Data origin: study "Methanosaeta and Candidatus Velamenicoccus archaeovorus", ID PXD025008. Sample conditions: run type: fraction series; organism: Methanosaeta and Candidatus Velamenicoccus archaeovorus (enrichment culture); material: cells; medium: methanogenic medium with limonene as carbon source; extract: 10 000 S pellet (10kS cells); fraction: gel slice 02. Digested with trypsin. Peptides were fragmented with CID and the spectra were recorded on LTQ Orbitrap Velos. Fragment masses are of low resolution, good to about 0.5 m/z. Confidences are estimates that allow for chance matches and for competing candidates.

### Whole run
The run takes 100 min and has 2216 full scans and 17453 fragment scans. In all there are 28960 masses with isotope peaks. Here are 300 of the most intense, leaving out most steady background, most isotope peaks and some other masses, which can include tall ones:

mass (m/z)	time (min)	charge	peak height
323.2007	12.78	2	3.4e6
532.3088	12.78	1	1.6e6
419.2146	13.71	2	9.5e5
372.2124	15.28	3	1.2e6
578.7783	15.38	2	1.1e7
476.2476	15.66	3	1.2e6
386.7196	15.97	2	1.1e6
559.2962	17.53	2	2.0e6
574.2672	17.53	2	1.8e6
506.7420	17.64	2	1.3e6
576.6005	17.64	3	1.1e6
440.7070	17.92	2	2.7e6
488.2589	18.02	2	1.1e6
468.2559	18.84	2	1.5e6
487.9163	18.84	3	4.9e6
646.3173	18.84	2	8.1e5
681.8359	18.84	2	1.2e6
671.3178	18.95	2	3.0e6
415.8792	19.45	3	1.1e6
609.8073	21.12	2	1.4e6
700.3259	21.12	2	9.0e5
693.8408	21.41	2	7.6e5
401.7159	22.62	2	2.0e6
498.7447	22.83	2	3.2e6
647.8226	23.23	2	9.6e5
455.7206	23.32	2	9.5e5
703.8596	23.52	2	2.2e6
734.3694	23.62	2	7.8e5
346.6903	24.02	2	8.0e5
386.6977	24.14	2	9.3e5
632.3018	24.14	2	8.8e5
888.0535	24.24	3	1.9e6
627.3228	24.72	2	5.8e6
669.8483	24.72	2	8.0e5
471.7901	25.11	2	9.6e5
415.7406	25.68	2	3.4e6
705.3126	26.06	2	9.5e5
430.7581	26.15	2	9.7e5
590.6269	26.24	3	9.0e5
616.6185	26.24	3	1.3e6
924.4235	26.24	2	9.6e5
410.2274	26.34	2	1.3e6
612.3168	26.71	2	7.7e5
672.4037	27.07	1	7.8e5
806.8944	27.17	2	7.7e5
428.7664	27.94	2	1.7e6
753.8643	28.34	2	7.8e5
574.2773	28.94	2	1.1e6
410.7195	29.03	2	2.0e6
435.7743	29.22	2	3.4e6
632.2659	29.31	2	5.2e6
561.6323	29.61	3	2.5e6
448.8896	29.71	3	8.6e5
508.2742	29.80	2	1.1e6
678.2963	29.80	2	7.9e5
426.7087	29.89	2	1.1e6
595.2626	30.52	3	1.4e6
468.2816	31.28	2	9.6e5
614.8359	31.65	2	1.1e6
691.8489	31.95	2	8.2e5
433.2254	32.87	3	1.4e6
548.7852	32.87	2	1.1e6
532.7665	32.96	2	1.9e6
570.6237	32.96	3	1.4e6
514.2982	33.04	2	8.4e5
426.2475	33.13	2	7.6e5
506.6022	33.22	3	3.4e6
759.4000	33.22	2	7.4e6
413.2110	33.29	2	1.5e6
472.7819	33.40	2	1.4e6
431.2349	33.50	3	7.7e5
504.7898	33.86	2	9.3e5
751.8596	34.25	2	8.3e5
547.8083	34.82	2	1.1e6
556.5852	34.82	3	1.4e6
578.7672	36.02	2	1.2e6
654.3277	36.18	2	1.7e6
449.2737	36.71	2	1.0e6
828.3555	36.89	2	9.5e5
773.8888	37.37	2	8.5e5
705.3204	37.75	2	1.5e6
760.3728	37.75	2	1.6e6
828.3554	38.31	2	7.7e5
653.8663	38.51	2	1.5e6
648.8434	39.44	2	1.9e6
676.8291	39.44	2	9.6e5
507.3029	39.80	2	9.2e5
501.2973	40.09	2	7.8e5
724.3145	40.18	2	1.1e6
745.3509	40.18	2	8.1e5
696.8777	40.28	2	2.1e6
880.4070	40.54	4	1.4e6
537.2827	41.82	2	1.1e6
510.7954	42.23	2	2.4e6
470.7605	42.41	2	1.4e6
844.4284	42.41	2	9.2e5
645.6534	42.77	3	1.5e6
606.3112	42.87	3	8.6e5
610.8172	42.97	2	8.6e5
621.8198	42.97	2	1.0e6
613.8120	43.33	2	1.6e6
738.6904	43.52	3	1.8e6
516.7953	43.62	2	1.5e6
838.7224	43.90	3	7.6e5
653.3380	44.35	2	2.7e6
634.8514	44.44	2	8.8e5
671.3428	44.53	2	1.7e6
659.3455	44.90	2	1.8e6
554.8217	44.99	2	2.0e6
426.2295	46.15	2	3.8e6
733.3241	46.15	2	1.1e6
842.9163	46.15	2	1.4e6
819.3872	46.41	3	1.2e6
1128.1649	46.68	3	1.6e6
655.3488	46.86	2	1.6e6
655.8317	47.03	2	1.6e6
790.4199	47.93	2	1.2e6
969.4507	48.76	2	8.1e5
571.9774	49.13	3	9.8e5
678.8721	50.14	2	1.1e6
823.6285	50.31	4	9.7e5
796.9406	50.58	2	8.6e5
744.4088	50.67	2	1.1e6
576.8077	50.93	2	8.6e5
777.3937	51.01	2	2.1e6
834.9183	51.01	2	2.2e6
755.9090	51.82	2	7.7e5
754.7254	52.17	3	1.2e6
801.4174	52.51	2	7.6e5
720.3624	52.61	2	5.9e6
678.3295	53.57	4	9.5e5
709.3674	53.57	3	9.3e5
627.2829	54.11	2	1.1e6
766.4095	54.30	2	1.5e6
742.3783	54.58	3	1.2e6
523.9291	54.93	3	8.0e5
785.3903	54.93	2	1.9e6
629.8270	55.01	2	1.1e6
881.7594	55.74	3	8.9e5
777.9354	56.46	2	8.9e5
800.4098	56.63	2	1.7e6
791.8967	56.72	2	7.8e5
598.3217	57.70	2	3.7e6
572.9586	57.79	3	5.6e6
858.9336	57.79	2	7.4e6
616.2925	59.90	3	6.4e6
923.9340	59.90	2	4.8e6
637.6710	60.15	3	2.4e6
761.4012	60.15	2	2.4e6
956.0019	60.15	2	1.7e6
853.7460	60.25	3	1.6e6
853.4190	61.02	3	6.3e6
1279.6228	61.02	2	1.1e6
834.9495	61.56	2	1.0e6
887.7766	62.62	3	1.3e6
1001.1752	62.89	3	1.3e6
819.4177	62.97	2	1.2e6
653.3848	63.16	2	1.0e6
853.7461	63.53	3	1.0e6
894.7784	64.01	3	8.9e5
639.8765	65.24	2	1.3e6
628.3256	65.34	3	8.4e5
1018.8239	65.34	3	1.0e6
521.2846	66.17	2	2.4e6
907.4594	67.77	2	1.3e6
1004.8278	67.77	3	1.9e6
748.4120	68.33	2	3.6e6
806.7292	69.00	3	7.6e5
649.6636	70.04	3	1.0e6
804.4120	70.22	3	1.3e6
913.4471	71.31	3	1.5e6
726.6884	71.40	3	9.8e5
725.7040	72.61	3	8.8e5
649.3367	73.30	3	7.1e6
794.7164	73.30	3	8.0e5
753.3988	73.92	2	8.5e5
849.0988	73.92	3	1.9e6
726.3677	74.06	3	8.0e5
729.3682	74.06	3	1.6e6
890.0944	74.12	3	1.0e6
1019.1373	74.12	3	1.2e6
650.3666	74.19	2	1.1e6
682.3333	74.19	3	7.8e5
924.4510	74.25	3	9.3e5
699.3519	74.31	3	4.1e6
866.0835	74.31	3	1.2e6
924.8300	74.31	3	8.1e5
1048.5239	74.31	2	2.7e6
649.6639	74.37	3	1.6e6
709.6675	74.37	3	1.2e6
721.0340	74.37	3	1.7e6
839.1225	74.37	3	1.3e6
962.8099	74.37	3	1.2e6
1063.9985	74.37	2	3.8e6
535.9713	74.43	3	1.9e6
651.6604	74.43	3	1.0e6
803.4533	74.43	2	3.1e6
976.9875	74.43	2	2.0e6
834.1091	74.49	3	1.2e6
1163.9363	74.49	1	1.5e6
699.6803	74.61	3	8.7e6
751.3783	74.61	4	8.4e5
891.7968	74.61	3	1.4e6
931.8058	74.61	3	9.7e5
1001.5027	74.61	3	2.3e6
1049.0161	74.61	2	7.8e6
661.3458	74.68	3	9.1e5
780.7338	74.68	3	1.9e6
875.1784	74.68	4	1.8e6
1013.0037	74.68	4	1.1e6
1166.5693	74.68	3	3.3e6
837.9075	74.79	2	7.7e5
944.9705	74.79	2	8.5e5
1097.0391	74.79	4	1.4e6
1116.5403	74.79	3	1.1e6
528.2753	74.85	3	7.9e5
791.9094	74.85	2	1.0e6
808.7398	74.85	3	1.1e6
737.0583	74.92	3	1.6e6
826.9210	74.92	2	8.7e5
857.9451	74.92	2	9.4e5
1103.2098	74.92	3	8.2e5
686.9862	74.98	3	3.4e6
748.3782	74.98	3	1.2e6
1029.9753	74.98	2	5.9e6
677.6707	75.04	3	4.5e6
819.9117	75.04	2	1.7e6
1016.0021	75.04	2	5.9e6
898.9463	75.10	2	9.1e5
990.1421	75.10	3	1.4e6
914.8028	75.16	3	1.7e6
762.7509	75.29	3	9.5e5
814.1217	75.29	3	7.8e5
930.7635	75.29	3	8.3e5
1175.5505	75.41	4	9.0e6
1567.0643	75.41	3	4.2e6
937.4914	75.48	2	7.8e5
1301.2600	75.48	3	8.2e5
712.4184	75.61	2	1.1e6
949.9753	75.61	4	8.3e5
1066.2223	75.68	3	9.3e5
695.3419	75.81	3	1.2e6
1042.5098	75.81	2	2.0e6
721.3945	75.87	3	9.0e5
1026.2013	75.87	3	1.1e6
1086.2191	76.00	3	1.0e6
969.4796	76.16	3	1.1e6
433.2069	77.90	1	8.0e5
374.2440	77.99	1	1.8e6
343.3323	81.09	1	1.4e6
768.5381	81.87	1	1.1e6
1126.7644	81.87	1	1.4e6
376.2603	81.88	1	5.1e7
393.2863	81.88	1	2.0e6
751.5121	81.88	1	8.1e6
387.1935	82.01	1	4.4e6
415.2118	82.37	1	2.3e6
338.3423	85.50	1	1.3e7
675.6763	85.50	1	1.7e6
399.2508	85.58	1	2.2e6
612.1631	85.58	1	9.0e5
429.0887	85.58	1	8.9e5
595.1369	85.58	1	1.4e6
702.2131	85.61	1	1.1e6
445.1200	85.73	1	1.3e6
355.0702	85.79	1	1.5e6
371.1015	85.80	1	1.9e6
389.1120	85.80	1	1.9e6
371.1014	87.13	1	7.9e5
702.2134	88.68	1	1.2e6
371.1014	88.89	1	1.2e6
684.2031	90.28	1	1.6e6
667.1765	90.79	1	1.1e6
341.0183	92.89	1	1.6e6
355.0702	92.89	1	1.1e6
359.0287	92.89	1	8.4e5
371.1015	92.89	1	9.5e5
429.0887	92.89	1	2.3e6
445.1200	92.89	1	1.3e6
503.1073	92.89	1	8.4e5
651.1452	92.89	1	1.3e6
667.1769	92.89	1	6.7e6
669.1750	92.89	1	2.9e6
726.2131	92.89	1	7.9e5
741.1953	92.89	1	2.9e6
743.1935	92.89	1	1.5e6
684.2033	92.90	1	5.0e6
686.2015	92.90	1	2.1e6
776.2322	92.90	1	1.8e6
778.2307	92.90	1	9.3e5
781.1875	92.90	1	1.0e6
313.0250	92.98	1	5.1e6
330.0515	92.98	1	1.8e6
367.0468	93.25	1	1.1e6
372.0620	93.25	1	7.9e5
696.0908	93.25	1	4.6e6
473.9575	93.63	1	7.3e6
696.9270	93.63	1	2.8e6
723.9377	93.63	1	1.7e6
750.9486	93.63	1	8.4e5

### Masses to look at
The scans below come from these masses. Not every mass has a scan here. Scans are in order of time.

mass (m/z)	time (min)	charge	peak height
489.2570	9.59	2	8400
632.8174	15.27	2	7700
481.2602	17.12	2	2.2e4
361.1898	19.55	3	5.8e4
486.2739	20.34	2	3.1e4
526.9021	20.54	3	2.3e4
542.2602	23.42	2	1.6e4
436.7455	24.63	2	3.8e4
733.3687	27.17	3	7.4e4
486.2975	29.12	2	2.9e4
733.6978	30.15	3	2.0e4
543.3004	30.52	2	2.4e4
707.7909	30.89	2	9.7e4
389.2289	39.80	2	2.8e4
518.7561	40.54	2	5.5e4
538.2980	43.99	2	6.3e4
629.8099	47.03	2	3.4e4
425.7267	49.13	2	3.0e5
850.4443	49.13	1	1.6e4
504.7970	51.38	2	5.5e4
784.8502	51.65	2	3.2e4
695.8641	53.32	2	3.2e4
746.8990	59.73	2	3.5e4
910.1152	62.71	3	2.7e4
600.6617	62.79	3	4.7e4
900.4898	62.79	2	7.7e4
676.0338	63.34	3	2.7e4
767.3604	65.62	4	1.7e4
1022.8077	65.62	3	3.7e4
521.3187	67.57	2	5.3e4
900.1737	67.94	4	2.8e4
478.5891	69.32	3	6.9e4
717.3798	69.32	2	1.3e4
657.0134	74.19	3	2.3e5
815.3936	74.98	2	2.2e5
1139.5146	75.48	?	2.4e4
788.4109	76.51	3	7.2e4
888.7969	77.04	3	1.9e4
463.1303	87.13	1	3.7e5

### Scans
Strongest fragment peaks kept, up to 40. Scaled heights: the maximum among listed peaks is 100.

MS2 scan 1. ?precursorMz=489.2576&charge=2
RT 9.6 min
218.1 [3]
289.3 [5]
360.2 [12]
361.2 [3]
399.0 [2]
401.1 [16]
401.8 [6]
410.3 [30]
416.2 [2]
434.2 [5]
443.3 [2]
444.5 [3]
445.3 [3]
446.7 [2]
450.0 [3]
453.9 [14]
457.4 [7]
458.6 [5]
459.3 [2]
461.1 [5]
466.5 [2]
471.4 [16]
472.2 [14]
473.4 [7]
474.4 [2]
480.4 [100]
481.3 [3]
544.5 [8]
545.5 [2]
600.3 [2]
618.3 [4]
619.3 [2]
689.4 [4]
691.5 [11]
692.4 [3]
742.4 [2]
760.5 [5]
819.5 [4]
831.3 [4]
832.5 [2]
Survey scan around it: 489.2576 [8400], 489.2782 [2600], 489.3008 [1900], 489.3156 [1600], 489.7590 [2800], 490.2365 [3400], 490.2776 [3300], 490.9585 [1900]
Putative peptide: ASQM(+15.99)AIAAAK (0.99)
Annotated peaks:
parent-H2O++: 480.4
y8++: 410.3
y9++: 453.9
y4: 360.2
y7: 691.5
y6: 544.5
y3: 289.3
b8: 760.5
b4: 434.2
y8: 819.5
b7: 689.4
b6: 618.3
b9: 831.3
y4 isotope: 361.2
y7 isotope: 692.4
y2: 218.1
b6-H2O: 600.3
b4-H2O: 416.2
b8-H2O: 742.4
b9 isotope: 832.5
y6 isotope: 545.5

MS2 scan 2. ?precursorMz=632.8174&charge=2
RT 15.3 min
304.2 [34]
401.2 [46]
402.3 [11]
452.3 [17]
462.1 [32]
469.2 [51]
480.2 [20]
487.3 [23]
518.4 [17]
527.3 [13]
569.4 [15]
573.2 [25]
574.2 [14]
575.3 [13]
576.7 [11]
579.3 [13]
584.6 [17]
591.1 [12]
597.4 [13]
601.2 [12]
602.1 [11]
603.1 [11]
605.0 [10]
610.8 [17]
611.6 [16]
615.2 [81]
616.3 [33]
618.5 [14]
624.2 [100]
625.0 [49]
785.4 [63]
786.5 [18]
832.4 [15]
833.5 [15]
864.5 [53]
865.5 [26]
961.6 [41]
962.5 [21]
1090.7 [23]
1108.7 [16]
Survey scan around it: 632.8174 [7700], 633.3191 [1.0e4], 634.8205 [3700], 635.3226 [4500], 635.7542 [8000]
Putative peptide: GATIHPTADPER (0.98)
Annotated peaks:
parent-H2O++: 624.2
y7: 785.4
b9: 864.5
y3: 401.2
b10: 961.6
y2: 304.2
y8++: 462.1
b9 isotope: 865.5
b11: 1090.7
b10 isotope: 962.5
b5: 480.2
y7 isotope: 786.5
a5: 452.3
y9++: 518.4
y3 isotope: 402.3

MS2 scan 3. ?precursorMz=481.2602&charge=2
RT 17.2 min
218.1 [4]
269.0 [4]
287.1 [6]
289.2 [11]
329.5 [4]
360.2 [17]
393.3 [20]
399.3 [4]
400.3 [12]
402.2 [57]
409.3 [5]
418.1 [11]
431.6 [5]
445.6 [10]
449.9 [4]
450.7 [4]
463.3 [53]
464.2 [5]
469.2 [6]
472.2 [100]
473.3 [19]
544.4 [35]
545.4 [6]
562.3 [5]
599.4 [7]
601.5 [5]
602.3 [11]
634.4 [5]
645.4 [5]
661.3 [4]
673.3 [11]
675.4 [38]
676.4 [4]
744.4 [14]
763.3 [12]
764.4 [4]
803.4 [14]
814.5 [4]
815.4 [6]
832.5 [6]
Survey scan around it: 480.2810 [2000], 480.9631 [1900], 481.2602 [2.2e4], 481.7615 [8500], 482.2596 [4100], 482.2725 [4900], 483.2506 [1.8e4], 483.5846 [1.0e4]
Against scan 1, this peptide measures about 15.99 Da lighter. Recurring here: that scan's y2, y3, y4 and y6. Moved by the same mass: that scan's b4 to 418.1, b6 to 602.3, b7 to 673.3, b8 to 744.4, b9 to 815.4.
Putative peptide: ASQMAIAAAK (0.99)
Annotated peaks:
parent-H2O++: 472.2
y8++: 402.2
y7: 675.4
y6: 544.4
y5: 473.3
y4: 360.2
y8: 803.4
b8: 744.4
b4-H2O: 400.3
b6: 602.3
b7: 673.3
y3: 289.2
b4: 418.1
y9++: 445.6
y6 isotope: 545.4
b9: 815.4
b3: 287.1
a7: 645.4
y7 isotope: 676.4
y2: 218.1
b3-H2O: 269.0

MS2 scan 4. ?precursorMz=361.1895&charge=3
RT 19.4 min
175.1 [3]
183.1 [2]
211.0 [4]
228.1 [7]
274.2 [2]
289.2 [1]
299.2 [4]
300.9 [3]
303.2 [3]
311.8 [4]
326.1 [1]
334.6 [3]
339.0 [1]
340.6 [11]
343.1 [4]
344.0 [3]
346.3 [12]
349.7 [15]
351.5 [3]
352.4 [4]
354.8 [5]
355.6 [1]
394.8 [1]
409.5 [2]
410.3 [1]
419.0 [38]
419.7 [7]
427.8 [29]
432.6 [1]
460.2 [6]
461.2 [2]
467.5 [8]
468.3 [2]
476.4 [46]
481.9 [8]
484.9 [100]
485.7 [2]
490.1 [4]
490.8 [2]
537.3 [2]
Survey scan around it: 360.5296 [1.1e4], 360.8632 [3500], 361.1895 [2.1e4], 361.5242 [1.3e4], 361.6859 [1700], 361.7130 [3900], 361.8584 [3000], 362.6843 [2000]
Putative peptide: LNQEHWVR (0.99)
Annotated peaks:
y7++: 484.9
y6++: 427.8
b2: 228.1
y3: 460.2
y4++: 299.2
b5++: 311.8
b2-NH3: 211.0
y1: 175.1
y3 isotope: 461.2

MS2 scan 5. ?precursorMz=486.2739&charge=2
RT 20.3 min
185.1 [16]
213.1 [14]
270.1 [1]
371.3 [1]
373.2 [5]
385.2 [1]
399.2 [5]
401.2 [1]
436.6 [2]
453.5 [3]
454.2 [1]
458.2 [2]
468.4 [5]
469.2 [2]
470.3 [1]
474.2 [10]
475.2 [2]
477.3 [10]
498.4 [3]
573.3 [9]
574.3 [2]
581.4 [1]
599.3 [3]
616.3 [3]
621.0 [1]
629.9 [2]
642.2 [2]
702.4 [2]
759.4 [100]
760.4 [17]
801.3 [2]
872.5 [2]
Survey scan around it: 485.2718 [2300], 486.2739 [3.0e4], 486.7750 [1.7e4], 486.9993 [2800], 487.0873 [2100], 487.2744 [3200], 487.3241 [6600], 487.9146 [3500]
Putative peptide: VIGEVTPEK (0.99)
Annotated peaks:
y7: 759.4
y7 isotope: 760.4
a2: 185.1
b2: 213.1
y4: 474.2
parent-H2O++: 477.3
y5: 573.3
b4: 399.2
y3: 373.2
b6: 599.3
b5: 498.4
y8: 872.5
y4 isotope: 475.2
y6: 702.4
y8++: 436.6
y5 isotope: 574.3

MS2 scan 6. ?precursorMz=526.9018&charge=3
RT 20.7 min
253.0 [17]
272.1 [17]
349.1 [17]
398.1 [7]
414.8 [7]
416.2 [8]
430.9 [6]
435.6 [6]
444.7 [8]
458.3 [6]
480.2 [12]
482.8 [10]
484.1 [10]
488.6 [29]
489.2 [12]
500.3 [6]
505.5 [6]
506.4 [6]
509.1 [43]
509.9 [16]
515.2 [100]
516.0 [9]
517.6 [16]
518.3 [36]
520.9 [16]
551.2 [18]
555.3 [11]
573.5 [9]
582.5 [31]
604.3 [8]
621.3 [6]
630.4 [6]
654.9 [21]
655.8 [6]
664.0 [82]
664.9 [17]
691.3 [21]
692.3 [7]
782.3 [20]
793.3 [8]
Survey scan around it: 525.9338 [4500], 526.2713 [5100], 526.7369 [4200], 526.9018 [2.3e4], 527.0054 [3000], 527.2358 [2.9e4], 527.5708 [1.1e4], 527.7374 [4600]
Putative peptide: DHYTFSHSDNVTR (0.99)
Annotated peaks:
y11++: 664.0
y10++: 582.5
y12+++ or b8++: 488.6
y11-H2O++: 654.9
y6: 691.3
b2: 253.0
parent-H2O+++: 520.9
y4: 489.2
b3: 416.2
y5: 604.3
b7++: 444.7
b3-H2O: 398.1
y7++: 414.8
y6 isotope: 692.3
y8++: 458.3
b7-H2O++: 435.6

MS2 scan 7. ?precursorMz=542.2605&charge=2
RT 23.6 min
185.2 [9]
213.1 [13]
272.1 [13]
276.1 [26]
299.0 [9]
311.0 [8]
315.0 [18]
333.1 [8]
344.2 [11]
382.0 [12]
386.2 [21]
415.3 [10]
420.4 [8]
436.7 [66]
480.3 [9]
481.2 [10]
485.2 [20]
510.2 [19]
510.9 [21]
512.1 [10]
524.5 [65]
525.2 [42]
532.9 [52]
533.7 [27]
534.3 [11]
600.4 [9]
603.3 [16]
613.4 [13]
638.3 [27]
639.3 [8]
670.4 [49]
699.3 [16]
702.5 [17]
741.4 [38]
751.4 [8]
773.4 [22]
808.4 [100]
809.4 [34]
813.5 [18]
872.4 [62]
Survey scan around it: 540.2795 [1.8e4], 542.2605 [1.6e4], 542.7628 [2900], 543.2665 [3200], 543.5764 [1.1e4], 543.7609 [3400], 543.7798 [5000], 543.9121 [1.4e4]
Putative peptide: FQGLSAM(+15.99)GEK (0.99)
Annotated peaks:
y8: 808.4
parent-H2O++: 532.9
y8 isotope: 809.4
y6: 638.3
y2 or b2: 276.1
y4: 480.3
y7 or b7: 751.4
y3 or b3: 333.1
y6 isotope: 639.3

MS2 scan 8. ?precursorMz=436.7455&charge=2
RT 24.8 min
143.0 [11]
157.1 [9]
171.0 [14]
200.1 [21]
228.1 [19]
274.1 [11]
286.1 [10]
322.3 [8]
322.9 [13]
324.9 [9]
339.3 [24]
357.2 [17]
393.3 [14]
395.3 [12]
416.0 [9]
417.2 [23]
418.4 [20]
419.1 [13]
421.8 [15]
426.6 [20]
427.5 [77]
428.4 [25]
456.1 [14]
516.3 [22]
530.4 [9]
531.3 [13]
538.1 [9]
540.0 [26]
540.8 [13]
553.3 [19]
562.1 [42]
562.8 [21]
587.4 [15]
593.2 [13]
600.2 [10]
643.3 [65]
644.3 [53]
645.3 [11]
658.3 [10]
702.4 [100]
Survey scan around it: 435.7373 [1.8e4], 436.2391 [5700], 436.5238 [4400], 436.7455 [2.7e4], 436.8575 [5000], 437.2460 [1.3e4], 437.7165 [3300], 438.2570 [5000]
Putative peptide: AVDAVEIR (0.98)
Annotated peaks:
y6: 702.4
parent-H2O++: 427.5
y3: 417.2
y4: 516.3
b4: 357.2
y5: 587.4
b2: 171.0
a2: 143.0
b3: 286.1
y1-H2O: 157.1

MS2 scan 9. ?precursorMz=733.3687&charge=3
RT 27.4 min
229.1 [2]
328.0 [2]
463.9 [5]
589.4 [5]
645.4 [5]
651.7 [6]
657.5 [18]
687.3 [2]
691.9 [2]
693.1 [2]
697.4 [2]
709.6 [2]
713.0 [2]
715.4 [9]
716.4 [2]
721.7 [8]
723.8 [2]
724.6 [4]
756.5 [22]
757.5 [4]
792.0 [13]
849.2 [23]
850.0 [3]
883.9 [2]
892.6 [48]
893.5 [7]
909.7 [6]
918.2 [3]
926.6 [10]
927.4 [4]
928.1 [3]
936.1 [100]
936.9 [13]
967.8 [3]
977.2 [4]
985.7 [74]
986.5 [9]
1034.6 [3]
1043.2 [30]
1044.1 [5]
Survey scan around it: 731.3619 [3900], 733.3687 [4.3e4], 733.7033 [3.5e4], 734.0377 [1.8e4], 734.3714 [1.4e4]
Putative peptide: IDVSSNASQAEAVPPQKAEEK (0.90)
Annotated peaks:
y18++: 936.1
y19++: 985.7
y17++: 892.6
y20++: 1043.2
y16++: 849.2
y14++: 756.5
y19+++: 657.5
y15++: 792.0
y8: 926.6
y6-NH3: 715.4
y8++: 463.9
b7: 687.3
b3: 328.0
b2: 229.1
y6-NH3 isotope: 716.4

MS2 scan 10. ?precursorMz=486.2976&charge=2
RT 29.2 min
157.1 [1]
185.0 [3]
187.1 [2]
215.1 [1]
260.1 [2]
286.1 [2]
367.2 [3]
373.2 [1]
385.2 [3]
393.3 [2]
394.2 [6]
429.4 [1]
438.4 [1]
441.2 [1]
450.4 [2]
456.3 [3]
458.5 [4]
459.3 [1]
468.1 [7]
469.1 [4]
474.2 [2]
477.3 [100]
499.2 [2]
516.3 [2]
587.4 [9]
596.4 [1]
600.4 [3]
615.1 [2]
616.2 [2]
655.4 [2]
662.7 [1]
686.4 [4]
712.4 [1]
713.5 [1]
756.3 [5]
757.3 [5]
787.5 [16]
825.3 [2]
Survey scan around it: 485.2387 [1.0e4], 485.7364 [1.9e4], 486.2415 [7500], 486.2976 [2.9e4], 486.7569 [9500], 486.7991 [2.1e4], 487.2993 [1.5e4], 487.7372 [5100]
Putative peptide: ALTVANAALK (0.95)
Annotated peaks:
parent-H2O++: 477.3
y8: 787.5
y6: 587.4
y8++: 394.2
y7: 686.4
b4-H2O: 367.2
b2: 185.0
b5: 456.3
b3: 286.1
y5: 516.3
b8: 712.4

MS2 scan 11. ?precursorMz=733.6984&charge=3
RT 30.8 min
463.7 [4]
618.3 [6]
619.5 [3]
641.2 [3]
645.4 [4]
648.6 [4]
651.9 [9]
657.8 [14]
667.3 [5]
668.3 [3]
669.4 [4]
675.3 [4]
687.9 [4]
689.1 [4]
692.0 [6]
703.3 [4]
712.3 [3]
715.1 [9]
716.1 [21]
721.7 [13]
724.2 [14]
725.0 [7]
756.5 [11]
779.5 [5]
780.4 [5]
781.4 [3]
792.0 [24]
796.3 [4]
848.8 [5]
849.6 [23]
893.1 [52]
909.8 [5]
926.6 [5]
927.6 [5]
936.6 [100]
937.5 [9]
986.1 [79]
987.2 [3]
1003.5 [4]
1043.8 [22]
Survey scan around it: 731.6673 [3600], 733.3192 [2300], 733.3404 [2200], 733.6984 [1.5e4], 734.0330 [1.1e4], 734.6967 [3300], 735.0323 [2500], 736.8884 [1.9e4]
Compared with scan 9, this peptide measures about 0.99 Da heavier. Shared peaks include that scan's y8, y14++, y15++, y16++, y17++, y18++, y19++ and y19+++.
Putative peptide: IDVSSN(+0.98)ASQAEAVPPQKAEEK (0.75); IDVSSNASQ(+0.98)AEAVPPQKAEEK (0.10); another sequence or form (0.15)
Too few site-determining ions to place the modification firmly.
Annotated peaks for the leading candidate:
y18++: 936.6
y19++: 986.1
y17++: 893.1
y15++: 792.0
y16++: 849.6
y20++: 1043.8
y19+++: 657.8
y14++: 756.5
y19-H2O+++: 651.9
y8: 926.6

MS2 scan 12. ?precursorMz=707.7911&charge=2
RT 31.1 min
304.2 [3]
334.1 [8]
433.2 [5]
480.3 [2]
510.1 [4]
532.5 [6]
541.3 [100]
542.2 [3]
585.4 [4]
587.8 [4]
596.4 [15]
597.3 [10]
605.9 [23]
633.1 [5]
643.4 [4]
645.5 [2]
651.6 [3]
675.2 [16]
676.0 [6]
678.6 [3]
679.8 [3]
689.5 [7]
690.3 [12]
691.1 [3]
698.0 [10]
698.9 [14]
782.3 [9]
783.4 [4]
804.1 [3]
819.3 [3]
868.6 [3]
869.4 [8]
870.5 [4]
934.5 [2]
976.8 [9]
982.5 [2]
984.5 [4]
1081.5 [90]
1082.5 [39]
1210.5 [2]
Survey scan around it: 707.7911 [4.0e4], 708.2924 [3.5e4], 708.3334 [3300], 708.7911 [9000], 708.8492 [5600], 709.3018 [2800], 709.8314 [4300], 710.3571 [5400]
Putative peptide: GFEPDSGEYEER (0.99)
Annotated peaks:
y9++: 541.3
y9: 1081.5
y9 isotope: 1082.5
y10++: 605.9
y4: 596.4
parent-H2O++: 698.9
b7: 690.3
y6: 782.3
y7: 869.4
b3: 334.1
y3: 433.2
y7 isotope: 870.5
y8: 984.5
y6 isotope: 783.4
b7 isotope: 691.1
b8: 819.3
y2: 304.2
b9: 982.5
y10: 1210.5

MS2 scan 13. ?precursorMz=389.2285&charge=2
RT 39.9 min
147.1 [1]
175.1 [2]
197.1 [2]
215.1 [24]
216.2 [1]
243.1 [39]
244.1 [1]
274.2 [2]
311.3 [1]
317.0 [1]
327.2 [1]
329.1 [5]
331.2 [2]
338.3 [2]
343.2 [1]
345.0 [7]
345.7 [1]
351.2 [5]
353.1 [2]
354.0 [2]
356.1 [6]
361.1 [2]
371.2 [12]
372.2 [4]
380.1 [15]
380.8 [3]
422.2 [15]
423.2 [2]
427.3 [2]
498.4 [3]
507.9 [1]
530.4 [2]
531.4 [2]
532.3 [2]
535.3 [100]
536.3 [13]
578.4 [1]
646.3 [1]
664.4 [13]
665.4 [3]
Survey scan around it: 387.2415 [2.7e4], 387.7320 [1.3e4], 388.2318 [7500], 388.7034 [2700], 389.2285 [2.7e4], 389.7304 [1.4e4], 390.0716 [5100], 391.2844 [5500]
Putative peptide: LEIAGFK (0.98)
Annotated peaks:
y5: 535.3
b2: 243.1
a2: 215.1
parent-H2O++: 380.1
y4: 422.2
y6: 664.4
y5 isotope: 536.3
b3: 356.1
y3: 351.2
y6 isotope: 665.4
b4: 427.3
y4 isotope: 423.2
y1: 147.1

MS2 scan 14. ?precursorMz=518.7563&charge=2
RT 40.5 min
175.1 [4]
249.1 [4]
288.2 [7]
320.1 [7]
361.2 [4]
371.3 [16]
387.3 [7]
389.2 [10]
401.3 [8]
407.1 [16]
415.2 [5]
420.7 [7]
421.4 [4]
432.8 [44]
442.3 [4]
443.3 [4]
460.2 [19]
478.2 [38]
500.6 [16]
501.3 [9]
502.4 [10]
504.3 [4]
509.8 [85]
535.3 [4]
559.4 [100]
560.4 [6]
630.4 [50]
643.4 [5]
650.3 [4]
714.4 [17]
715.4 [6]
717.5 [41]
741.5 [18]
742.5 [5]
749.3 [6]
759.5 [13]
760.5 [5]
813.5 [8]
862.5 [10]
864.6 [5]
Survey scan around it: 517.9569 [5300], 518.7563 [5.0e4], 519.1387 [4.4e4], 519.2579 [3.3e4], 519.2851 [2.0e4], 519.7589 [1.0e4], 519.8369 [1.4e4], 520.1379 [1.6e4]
Putative peptide: GDFSAGDVLR (0.99)
Annotated peaks:
y5: 559.4
parent-H2O++: 509.8
y6: 630.4
y8++: 432.8
y7: 717.5
b5: 478.2
b5-H2O: 460.2
b4: 407.1
b4-H2O: 389.2
y4: 502.4
b9: 862.5
b3: 320.1
y2: 288.2
y3: 387.3
b8: 749.3
y5 isotope: 560.4
y8: 864.6
b6: 535.3
y1: 175.1
b7: 650.3

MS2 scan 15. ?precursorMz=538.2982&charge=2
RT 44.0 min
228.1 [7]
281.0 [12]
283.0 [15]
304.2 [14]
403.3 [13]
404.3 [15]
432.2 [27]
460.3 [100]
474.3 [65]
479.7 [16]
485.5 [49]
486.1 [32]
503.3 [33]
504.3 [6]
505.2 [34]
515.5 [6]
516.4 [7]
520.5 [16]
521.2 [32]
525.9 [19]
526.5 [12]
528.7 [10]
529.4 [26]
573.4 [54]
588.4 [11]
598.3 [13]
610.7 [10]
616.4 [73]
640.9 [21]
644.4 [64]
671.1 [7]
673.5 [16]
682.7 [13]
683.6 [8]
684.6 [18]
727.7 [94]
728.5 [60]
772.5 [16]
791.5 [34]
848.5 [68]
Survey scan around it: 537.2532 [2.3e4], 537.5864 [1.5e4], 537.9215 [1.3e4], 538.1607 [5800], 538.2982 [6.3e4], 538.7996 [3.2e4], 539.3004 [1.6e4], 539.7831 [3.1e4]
Putative peptide: GAVGFALGVER (0.99)
Annotated peaks:
y4: 460.3
b7: 616.4
y8: 848.5
y9++: 474.3
y6: 644.4
y5: 573.4
y7: 791.5
b6: 503.3
b5: 432.2
parent-H2O++: 529.4
b8: 673.5
b9: 772.5
a5: 404.3
y2: 304.2
b7-H2O: 598.3
y3: 403.3
a7: 588.4
b3: 228.1
b6 isotope: 504.3

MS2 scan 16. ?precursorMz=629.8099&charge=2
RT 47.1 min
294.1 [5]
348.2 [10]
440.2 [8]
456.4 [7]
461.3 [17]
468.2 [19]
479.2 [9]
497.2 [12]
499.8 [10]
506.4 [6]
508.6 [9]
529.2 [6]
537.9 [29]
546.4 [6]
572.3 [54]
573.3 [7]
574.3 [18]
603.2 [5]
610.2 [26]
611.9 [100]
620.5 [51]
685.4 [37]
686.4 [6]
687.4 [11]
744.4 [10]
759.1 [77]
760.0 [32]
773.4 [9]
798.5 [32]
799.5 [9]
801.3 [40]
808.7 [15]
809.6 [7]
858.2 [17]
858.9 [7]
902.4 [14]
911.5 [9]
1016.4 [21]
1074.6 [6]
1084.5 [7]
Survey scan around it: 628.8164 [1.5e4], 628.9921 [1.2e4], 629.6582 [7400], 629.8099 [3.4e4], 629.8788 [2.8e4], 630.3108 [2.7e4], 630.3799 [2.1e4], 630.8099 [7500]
Putative peptide: EINTGLYC(+71.04)FK (0.99)
Annotated peaks:
parent-H2O++: 620.5
y6: 801.3
b6-H2O: 610.2
y8: 1016.4
y3: 468.2
y7: 902.4
b5-H2O: 497.2
y8-H2O++: 499.8
y5: 744.4
b7-H2O: 773.4
b4-H2O: 440.2
a9: 1084.5
y2: 294.1

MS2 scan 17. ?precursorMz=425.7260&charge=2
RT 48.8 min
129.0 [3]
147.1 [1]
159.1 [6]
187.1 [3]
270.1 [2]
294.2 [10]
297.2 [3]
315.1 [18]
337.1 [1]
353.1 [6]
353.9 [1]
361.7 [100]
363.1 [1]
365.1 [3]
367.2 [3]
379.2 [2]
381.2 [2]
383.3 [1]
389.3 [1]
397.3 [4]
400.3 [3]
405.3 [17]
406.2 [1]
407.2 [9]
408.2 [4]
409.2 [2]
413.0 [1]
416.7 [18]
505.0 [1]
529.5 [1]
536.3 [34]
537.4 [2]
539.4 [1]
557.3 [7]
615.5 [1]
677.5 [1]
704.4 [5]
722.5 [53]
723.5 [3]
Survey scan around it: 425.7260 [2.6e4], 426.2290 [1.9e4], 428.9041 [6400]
Putative peptide: GAWLEFK (0.85); another sequence or form (0.15)
Annotated peaks:
y5++: 361.7
y5: 722.5
y4: 536.3
b3: 315.1
parent-H2O++: 416.7
y3-H2O: 405.3
y2: 294.2
b5: 557.3
Imm-W: 159.1
y6++: 397.3
a4: 400.3
y5 isotope: 723.5
b2: 129.0
b3-H2O: 297.2
y4 isotope: 537.4

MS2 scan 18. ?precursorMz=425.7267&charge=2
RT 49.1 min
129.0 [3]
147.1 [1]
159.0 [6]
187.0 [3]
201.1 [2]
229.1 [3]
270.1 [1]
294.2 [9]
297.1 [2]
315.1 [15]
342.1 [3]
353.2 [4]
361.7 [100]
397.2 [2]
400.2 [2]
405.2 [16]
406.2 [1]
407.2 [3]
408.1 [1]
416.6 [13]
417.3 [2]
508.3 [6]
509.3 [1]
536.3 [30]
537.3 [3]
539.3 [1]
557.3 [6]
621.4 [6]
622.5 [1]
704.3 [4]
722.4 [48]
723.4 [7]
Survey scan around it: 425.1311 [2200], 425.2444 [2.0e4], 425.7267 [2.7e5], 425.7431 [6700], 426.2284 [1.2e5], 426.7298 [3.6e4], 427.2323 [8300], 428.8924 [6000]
The same precursor as scan 17 and at about the same time. The peaks in common include scan 17's b2, b3, b5, y2, y4, y5 and y5++.
Putative peptide: GAWLEFK (0.90)
Annotated peaks:
y5++: 361.7
y5: 722.4
y4: 536.3
y3-H2O: 405.2
b3: 315.1
parent-H2O++: 416.6
y2: 294.2
y5 isotope: 723.4
b5: 557.3
Imm-W: 159.0
y4 isotope: 537.3
b2: 129.0
a4: 400.2
b3-H2O: 297.1
y1: 147.1
b5-H2O: 539.3

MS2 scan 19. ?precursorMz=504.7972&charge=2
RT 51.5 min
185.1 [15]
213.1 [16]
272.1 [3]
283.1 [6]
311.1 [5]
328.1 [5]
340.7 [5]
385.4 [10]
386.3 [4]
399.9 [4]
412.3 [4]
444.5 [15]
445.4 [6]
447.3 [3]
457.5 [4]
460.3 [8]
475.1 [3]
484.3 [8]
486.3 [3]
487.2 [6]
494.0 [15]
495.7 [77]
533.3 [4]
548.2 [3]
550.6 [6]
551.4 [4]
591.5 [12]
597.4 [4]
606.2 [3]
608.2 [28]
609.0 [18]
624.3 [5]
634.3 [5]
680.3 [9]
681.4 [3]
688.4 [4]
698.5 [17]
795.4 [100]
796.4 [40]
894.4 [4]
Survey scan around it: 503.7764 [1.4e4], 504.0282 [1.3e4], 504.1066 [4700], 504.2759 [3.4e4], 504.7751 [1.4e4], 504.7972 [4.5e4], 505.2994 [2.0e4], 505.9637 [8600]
Putative peptide: FYTLVIPR (0.99)
Annotated peaks:
parent-H2O++: 495.7
y6: 698.5
y3: 385.4
y6-H2O: 680.3
y4: 484.3
a2: 283.1
b5: 624.3
b2: 311.1
y5: 597.4
b3: 412.3
y2: 272.1

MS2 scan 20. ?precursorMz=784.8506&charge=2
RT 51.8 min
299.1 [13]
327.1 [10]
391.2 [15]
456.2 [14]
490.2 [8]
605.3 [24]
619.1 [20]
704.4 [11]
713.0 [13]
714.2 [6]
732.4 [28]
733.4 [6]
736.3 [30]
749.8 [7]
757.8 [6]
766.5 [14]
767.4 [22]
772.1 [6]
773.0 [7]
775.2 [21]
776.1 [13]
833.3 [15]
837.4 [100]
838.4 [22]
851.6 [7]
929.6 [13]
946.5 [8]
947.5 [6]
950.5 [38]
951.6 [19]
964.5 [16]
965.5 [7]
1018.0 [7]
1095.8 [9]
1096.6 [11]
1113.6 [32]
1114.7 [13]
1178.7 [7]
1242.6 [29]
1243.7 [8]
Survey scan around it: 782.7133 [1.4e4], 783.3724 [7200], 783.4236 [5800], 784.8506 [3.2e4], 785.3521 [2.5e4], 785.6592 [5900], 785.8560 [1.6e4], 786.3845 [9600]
Putative peptide: YYEYITMDVSER (0.99)
Annotated peaks:
y7: 837.4
y8: 950.5
y9: 1113.6
y6: 736.3
y10: 1242.6
b5: 732.4
y5: 605.3
y7 isotope: 838.4
b4: 619.1
y8 isotope: 951.6
b7: 964.5
b6: 833.3
y3: 391.2
b3: 456.2
y9 isotope: 1114.7
a2: 299.1
a5: 704.4
b2: 327.1
y10 isotope: 1243.7
y4: 490.2
b7-H2O: 946.5
b9: 1178.7
b7 isotope: 965.5
b5 isotope: 733.4

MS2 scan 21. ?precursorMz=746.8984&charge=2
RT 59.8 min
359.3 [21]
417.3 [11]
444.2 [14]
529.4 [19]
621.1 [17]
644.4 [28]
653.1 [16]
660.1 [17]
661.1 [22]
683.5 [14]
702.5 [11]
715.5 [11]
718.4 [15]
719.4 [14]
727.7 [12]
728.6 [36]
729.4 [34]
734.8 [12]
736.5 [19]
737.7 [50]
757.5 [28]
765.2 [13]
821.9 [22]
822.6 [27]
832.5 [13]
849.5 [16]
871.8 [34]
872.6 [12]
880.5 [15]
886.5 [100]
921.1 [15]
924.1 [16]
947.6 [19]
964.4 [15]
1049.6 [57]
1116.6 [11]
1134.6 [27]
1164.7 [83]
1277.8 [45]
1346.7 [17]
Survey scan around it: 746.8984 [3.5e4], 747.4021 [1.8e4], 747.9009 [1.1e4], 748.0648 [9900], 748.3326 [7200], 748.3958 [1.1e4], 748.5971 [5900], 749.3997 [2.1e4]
Putative peptide: NTLDYEIDGIVIK (0.99)
Annotated peaks:
y8: 886.5
y10: 1164.7
y9: 1049.6
parent-H2O++: 737.7
y11: 1277.8
y7: 757.5
y6: 644.4
b10: 1134.6
y3: 359.3
b6: 736.5
y5: 529.4
b12: 1346.7
b7: 849.5
b6-H2O: 718.4
b8: 964.4
b4: 444.2
b7-NH3: 832.5
b10-H2O: 1116.6

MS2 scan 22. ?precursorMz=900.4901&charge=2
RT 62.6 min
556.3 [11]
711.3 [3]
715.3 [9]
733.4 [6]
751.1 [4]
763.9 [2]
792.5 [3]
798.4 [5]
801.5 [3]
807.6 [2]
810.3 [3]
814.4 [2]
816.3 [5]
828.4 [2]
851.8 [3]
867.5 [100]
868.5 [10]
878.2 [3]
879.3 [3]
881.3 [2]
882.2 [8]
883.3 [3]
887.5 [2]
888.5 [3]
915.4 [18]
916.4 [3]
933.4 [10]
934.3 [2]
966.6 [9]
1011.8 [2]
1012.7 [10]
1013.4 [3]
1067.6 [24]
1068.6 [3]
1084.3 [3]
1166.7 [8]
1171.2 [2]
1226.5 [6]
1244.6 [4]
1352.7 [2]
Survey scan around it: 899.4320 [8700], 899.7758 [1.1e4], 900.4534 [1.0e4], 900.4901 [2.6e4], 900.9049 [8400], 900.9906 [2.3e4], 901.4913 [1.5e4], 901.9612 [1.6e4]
Putative peptide: TATC(+71.04)WVTVPTIPLGAAK (0.99)
Annotated peaks:
y9: 867.5
y11: 1067.6
b8-H2O: 915.4
y6: 556.3
b8: 933.4
y9 isotope: 868.5
y10: 966.6
b6-H2O: 715.3
y12: 1166.7
b11-H2O: 1226.5
b6: 733.4
b7-H2O: 816.3
b11: 1244.6
y11 isotope: 1068.6
b8-H2O isotope: 916.4
y13: 1352.7
y15++: 814.4
b8 isotope: 934.3
y14++: 763.9

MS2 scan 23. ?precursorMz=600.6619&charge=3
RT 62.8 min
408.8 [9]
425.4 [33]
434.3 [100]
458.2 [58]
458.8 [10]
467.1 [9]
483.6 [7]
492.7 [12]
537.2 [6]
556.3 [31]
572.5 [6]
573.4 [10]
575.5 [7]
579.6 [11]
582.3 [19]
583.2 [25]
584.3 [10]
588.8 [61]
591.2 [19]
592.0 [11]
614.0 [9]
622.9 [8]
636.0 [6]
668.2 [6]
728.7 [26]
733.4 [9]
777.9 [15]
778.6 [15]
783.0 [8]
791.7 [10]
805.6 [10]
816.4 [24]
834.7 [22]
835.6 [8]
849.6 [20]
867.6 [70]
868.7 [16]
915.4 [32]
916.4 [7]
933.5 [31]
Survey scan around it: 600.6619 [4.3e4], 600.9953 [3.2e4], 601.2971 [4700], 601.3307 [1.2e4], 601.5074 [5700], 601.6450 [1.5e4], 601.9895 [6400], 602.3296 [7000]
The same neutral mass as scan 22, at another charge and at about the same time. Shared peaks include scan 22's b6, b8, y6 and y9.
Putative peptide: TATC(+71.04)WVTVPTIPLGAAK (0.90)
Annotated peaks:
y9++: 434.3
y9: 867.6
b8-H2O++: 458.2
b8: 933.5
y6: 556.3
b7-H2O: 816.4
y9 isotope: 868.7
b11-H2O++: 614.0
b8++: 467.1
b6: 733.4
b15-H2O++: 783.0
b11++: 622.9
y10++: 483.6

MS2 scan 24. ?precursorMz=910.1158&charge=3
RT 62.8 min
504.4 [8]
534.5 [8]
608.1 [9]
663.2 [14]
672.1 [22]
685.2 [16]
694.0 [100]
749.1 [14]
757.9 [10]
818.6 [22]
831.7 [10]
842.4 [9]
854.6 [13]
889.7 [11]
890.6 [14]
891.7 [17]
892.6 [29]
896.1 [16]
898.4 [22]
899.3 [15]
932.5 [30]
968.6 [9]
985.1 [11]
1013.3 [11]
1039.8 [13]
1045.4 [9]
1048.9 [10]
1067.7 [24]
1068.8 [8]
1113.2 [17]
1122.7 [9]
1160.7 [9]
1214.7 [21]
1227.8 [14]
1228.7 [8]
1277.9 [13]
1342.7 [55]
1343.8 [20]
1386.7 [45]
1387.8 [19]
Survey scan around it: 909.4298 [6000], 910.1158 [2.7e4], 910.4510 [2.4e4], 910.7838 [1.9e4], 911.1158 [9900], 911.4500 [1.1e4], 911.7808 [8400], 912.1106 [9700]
Putative peptide: TFALNHGLNVFQPEDINNAESLER (0.99)
Annotated peaks:
y12++: 694.0
b12: 1342.7
y12: 1386.7
y8: 932.5
b10: 1067.7
b12++: 672.1
b11: 1214.7
b12 isotope: 1343.8
y12 isotope: 1387.8
b20++: 1113.2
y13-H2O++: 749.1
b19-H2O++: 1039.8
b8: 854.6
b23++: 1277.9
b18++: 1013.3
b19++: 1048.9
y13++: 757.9
y14++: 831.7
b15++: 842.4
b11++: 608.1
b9: 968.6
y10: 1160.7
y4: 504.4
b10++: 534.5
b10 isotope: 1068.8

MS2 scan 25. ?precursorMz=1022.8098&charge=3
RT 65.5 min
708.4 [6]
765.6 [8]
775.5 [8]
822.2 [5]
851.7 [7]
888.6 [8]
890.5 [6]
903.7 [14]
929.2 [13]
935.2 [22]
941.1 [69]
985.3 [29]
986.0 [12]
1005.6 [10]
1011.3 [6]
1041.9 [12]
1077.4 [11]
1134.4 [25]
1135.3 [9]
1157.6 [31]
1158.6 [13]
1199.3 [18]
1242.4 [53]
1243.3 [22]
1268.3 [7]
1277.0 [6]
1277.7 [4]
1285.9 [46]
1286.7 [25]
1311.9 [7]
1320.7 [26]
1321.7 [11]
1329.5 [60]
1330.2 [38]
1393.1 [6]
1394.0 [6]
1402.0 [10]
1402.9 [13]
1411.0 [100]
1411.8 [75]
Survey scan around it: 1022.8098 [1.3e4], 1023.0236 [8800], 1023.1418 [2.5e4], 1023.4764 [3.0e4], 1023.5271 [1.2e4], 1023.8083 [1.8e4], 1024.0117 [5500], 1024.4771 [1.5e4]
Putative peptide: FVYSSSENAIYYLNGHDGSLYYTGFAK (0.90)
Annotated peaks:
y25++: 1411.0
y25+++: 941.1
y24++: 1329.5
y22++: 1242.4
y23++: 1285.9
b9 or y17++: 985.3
y20++: 1134.4
y16++: 903.7
y18++: 1041.9
y19++: 1077.4
y14++: 765.6
y13++: 708.4
y15++: 822.2

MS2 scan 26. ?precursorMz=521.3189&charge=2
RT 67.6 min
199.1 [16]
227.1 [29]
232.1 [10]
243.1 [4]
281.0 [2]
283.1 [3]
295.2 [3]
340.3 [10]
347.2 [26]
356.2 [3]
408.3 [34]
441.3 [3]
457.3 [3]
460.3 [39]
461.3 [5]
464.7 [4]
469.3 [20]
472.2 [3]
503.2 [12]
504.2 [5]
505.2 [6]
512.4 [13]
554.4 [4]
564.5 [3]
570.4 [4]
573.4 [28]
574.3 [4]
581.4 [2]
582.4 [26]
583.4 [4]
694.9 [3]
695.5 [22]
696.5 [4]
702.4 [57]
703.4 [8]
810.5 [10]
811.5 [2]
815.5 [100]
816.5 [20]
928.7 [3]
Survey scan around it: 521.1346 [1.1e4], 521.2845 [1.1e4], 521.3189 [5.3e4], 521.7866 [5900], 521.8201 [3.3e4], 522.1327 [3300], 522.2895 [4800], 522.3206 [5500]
Putative peptide: LLIELLDGR (0.99)
Annotated peaks:
y7: 815.5
y6: 702.4
y4: 460.3
y7++: 408.3
b2: 227.1
y5: 573.4
b5: 582.4
y3: 347.2
b6: 695.5
y7 isotope: 816.5
b4: 469.3
a2: 199.1
parent-H2O++: 512.4
y2: 232.1
b3: 340.3
b7: 810.5
y6 isotope: 703.4
y4 isotope: 461.3
b5 isotope: 583.4
y8++: 464.7
a5: 554.4
b6 isotope: 696.5
y5 isotope: 574.3
y8: 928.7
b5-H2O: 564.5
a4: 441.3
b7 isotope: 811.5

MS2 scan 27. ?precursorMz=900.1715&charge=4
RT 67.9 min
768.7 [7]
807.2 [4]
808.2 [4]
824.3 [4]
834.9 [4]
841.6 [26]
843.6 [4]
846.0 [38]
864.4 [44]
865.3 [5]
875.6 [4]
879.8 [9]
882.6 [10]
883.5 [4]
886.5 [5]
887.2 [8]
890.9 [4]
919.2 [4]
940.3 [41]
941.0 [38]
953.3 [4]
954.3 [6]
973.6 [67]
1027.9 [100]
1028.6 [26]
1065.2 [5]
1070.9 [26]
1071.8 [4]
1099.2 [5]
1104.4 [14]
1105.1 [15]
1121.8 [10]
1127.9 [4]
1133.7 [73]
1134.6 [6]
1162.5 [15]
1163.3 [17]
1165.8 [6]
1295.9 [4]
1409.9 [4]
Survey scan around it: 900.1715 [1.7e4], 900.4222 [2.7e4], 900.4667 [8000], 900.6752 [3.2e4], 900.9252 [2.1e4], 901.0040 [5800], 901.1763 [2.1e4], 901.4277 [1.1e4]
Putative peptide: LSSTEYVVEGDDLHFVNNPAM(+15.99)QQFWDDIRR (0.80); another sequence or form (0.20)
Annotated peaks:
y25+++: 1027.9
y24+++: 973.6
y21+++: 864.4
y23+++: 940.3
y26+++: 1070.9
b11-H2O or y29+++: 1162.5
y27+++: 1104.4
y23++: 1409.9

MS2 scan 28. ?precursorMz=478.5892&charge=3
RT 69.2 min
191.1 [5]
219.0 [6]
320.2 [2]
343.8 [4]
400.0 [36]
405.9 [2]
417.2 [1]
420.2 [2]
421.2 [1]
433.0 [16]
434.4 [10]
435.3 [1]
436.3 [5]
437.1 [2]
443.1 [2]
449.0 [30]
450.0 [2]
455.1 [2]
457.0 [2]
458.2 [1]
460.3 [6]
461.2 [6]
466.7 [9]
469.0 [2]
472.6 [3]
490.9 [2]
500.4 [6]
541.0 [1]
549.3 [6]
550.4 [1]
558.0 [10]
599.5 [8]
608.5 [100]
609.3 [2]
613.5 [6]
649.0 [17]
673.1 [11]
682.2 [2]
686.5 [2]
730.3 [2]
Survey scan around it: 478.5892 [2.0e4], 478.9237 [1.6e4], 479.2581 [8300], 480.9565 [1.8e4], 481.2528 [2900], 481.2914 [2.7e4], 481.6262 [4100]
Putative peptide: AFTDSLIHIFNR (0.99)
Annotated peaks:
y10++: 608.5
y6++ or y10-H2O+++: 400.0
y11-H2O++: 673.1
b8-H2O++: 434.4
y9++: 558.0
y10-H2O++: 599.5
y4: 549.3
a2: 191.1
y3: 436.3
y5++: 343.8
y7++: 457.0
y4 isotope: 550.4

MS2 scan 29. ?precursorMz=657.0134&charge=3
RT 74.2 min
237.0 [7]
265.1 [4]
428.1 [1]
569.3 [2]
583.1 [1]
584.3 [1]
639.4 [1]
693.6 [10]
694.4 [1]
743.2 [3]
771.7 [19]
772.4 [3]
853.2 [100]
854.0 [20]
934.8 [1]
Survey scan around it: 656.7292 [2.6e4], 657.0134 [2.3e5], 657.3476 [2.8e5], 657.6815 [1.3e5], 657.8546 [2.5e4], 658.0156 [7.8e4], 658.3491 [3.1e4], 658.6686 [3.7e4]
Putative peptide: TYYGVGAALVEDILNKDK (0.90)
Annotated peaks:
y16++: 853.2
b16++: 854.0
y15++: 771.7
y13++: 693.6
a2: 237.0
b2: 265.1
y14++: 743.2
y16+++: 569.3
b3: 428.1

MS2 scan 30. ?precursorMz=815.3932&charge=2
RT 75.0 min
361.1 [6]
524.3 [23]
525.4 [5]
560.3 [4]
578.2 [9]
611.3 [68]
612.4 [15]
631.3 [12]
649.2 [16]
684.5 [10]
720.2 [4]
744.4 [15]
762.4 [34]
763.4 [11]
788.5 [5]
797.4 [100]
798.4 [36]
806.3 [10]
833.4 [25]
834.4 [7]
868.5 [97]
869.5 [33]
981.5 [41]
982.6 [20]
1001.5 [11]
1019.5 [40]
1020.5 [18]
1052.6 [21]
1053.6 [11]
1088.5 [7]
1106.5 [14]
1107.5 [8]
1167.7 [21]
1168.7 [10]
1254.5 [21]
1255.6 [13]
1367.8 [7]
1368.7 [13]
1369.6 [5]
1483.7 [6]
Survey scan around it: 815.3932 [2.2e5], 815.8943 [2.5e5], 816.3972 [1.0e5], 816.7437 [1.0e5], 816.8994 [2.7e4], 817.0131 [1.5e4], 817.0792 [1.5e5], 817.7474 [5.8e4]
Putative peptide: FDLSDALAWSYVDK (0.99)
Annotated peaks:
y6: 797.4
y7: 868.5
y5: 611.3
y8: 981.5
b9: 1019.5
y6 isotope: 798.4
b7: 762.4
y7 isotope: 869.5
b8: 833.4
y4: 524.3
y10: 1167.7
y11: 1254.5
y9: 1052.6
y8 isotope: 982.6
b9 isotope: 1020.5
b6: 649.2
y5 isotope: 612.4
b7-H2O: 744.4
b10: 1106.5
b12: 1368.7
y11 isotope: 1255.6
b6-H2O: 631.3
b7 isotope: 763.4
b9-H2O: 1001.5
y9 isotope: 1053.6
y12++: 684.5
y10 isotope: 1168.7
parent-H2O++: 806.3
b5: 578.2
b10 isotope: 1107.5
b8 isotope: 834.4
b10-H2O: 1088.5
y12: 1367.8
y3: 361.1
b13: 1483.7
b12 isotope: 1369.6
y4 isotope: 525.4
b5-H2O: 560.3

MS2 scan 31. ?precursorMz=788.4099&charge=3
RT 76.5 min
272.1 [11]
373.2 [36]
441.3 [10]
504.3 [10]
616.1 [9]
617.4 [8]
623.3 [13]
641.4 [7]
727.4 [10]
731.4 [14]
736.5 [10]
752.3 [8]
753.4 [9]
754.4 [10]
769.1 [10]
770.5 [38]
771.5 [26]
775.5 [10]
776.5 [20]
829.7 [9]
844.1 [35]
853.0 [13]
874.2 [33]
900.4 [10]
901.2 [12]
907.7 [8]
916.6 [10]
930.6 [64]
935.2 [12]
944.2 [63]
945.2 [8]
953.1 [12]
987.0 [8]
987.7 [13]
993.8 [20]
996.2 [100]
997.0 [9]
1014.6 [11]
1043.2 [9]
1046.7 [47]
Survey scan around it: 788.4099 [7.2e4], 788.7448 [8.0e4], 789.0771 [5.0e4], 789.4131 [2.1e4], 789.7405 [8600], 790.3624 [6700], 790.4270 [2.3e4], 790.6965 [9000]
Putative peptide: EMVVSILELTTTTAQEIMTPR (0.99)
Annotated peaks:
b18++: 996.2
b17++: 930.6
y17-H2O++: 944.2
y9 or b19++: 1046.7
y3: 373.2
y15-H2O++: 844.1
b16++ or y7: 874.2
y15++: 853.0
y17++: 953.1
b9: 1014.6
y2: 272.1
y4: 504.3
b14-H2O++: 736.5
b7-H2O: 754.4
b4-H2O: 441.3
y19-H2O++: 1043.2
b18-H2O++: 987.0
y5: 617.4
b6-H2O: 641.4

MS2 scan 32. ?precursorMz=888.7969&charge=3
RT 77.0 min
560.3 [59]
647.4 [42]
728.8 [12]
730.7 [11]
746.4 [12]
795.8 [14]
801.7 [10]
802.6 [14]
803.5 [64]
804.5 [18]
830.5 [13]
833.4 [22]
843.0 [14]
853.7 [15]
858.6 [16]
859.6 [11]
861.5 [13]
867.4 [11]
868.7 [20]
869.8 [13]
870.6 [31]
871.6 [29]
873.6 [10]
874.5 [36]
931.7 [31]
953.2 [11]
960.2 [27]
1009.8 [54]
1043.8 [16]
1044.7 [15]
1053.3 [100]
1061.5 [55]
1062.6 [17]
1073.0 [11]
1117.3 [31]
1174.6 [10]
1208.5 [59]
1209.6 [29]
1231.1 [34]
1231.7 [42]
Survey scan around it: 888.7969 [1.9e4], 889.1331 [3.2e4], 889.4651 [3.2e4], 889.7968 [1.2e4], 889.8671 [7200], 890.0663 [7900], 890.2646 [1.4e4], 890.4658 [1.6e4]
Putative peptide: unknown

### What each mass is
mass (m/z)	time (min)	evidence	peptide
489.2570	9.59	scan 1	ASQM(+15.99)AIAAAK
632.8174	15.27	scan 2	GATIHPTADPER
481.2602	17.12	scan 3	ASQMAIAAAK
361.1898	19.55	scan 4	LNQEHWVR
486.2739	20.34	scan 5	VIGEVTPEK
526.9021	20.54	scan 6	DHYTFSHSDNVTR
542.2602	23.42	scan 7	FQGLSAM(+15.99)GEK
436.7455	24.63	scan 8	AVDAVEIR
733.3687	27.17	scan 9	IDVSSNASQAEAVPPQKAEEK
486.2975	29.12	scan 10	ALTVANAALK
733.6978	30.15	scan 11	IDVSSN(+0.98)ASQAEAVPPQKAEEK (site uncertain)
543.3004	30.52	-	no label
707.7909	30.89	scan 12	GFEPDSGEYEER
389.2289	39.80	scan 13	LEIAGFK
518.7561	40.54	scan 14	GDFSAGDVLR
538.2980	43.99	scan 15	GAVGFALGVER
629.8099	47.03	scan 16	EINTGLYC(+71.04)FK
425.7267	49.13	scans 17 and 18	GAWLEFK
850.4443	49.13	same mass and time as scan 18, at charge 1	GAWLEFK
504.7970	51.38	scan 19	FYTLVIPR
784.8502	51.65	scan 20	YYEYITMDVSER
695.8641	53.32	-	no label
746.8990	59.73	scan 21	NTLDYEIDGIVIK
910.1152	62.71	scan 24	TFALNHGLNVFQPEDINNAESLER
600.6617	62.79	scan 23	TATC(+71.04)WVTVPTIPLGAAK
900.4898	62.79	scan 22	TATC(+71.04)WVTVPTIPLGAAK
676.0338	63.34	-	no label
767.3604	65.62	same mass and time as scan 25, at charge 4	FVYSSSENAIYYLNGHDGSLYYTGFAK
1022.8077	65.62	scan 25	FVYSSSENAIYYLNGHDGSLYYTGFAK
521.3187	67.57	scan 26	LLIELLDGR
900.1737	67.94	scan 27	LSSTEYVVEGDDLHFVNNPAM(+15.99)QQFWDDIRR (uncertain)
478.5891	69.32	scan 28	AFTDSLIHIFNR
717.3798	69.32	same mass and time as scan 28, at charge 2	AFTDSLIHIFNR
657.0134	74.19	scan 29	TYYGVGAALVEDILNKDK
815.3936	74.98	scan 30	FDLSDALAWSYVDK
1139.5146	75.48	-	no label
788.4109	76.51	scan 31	EMVVSILELTTTTAQEIMTPR
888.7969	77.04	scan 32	no label
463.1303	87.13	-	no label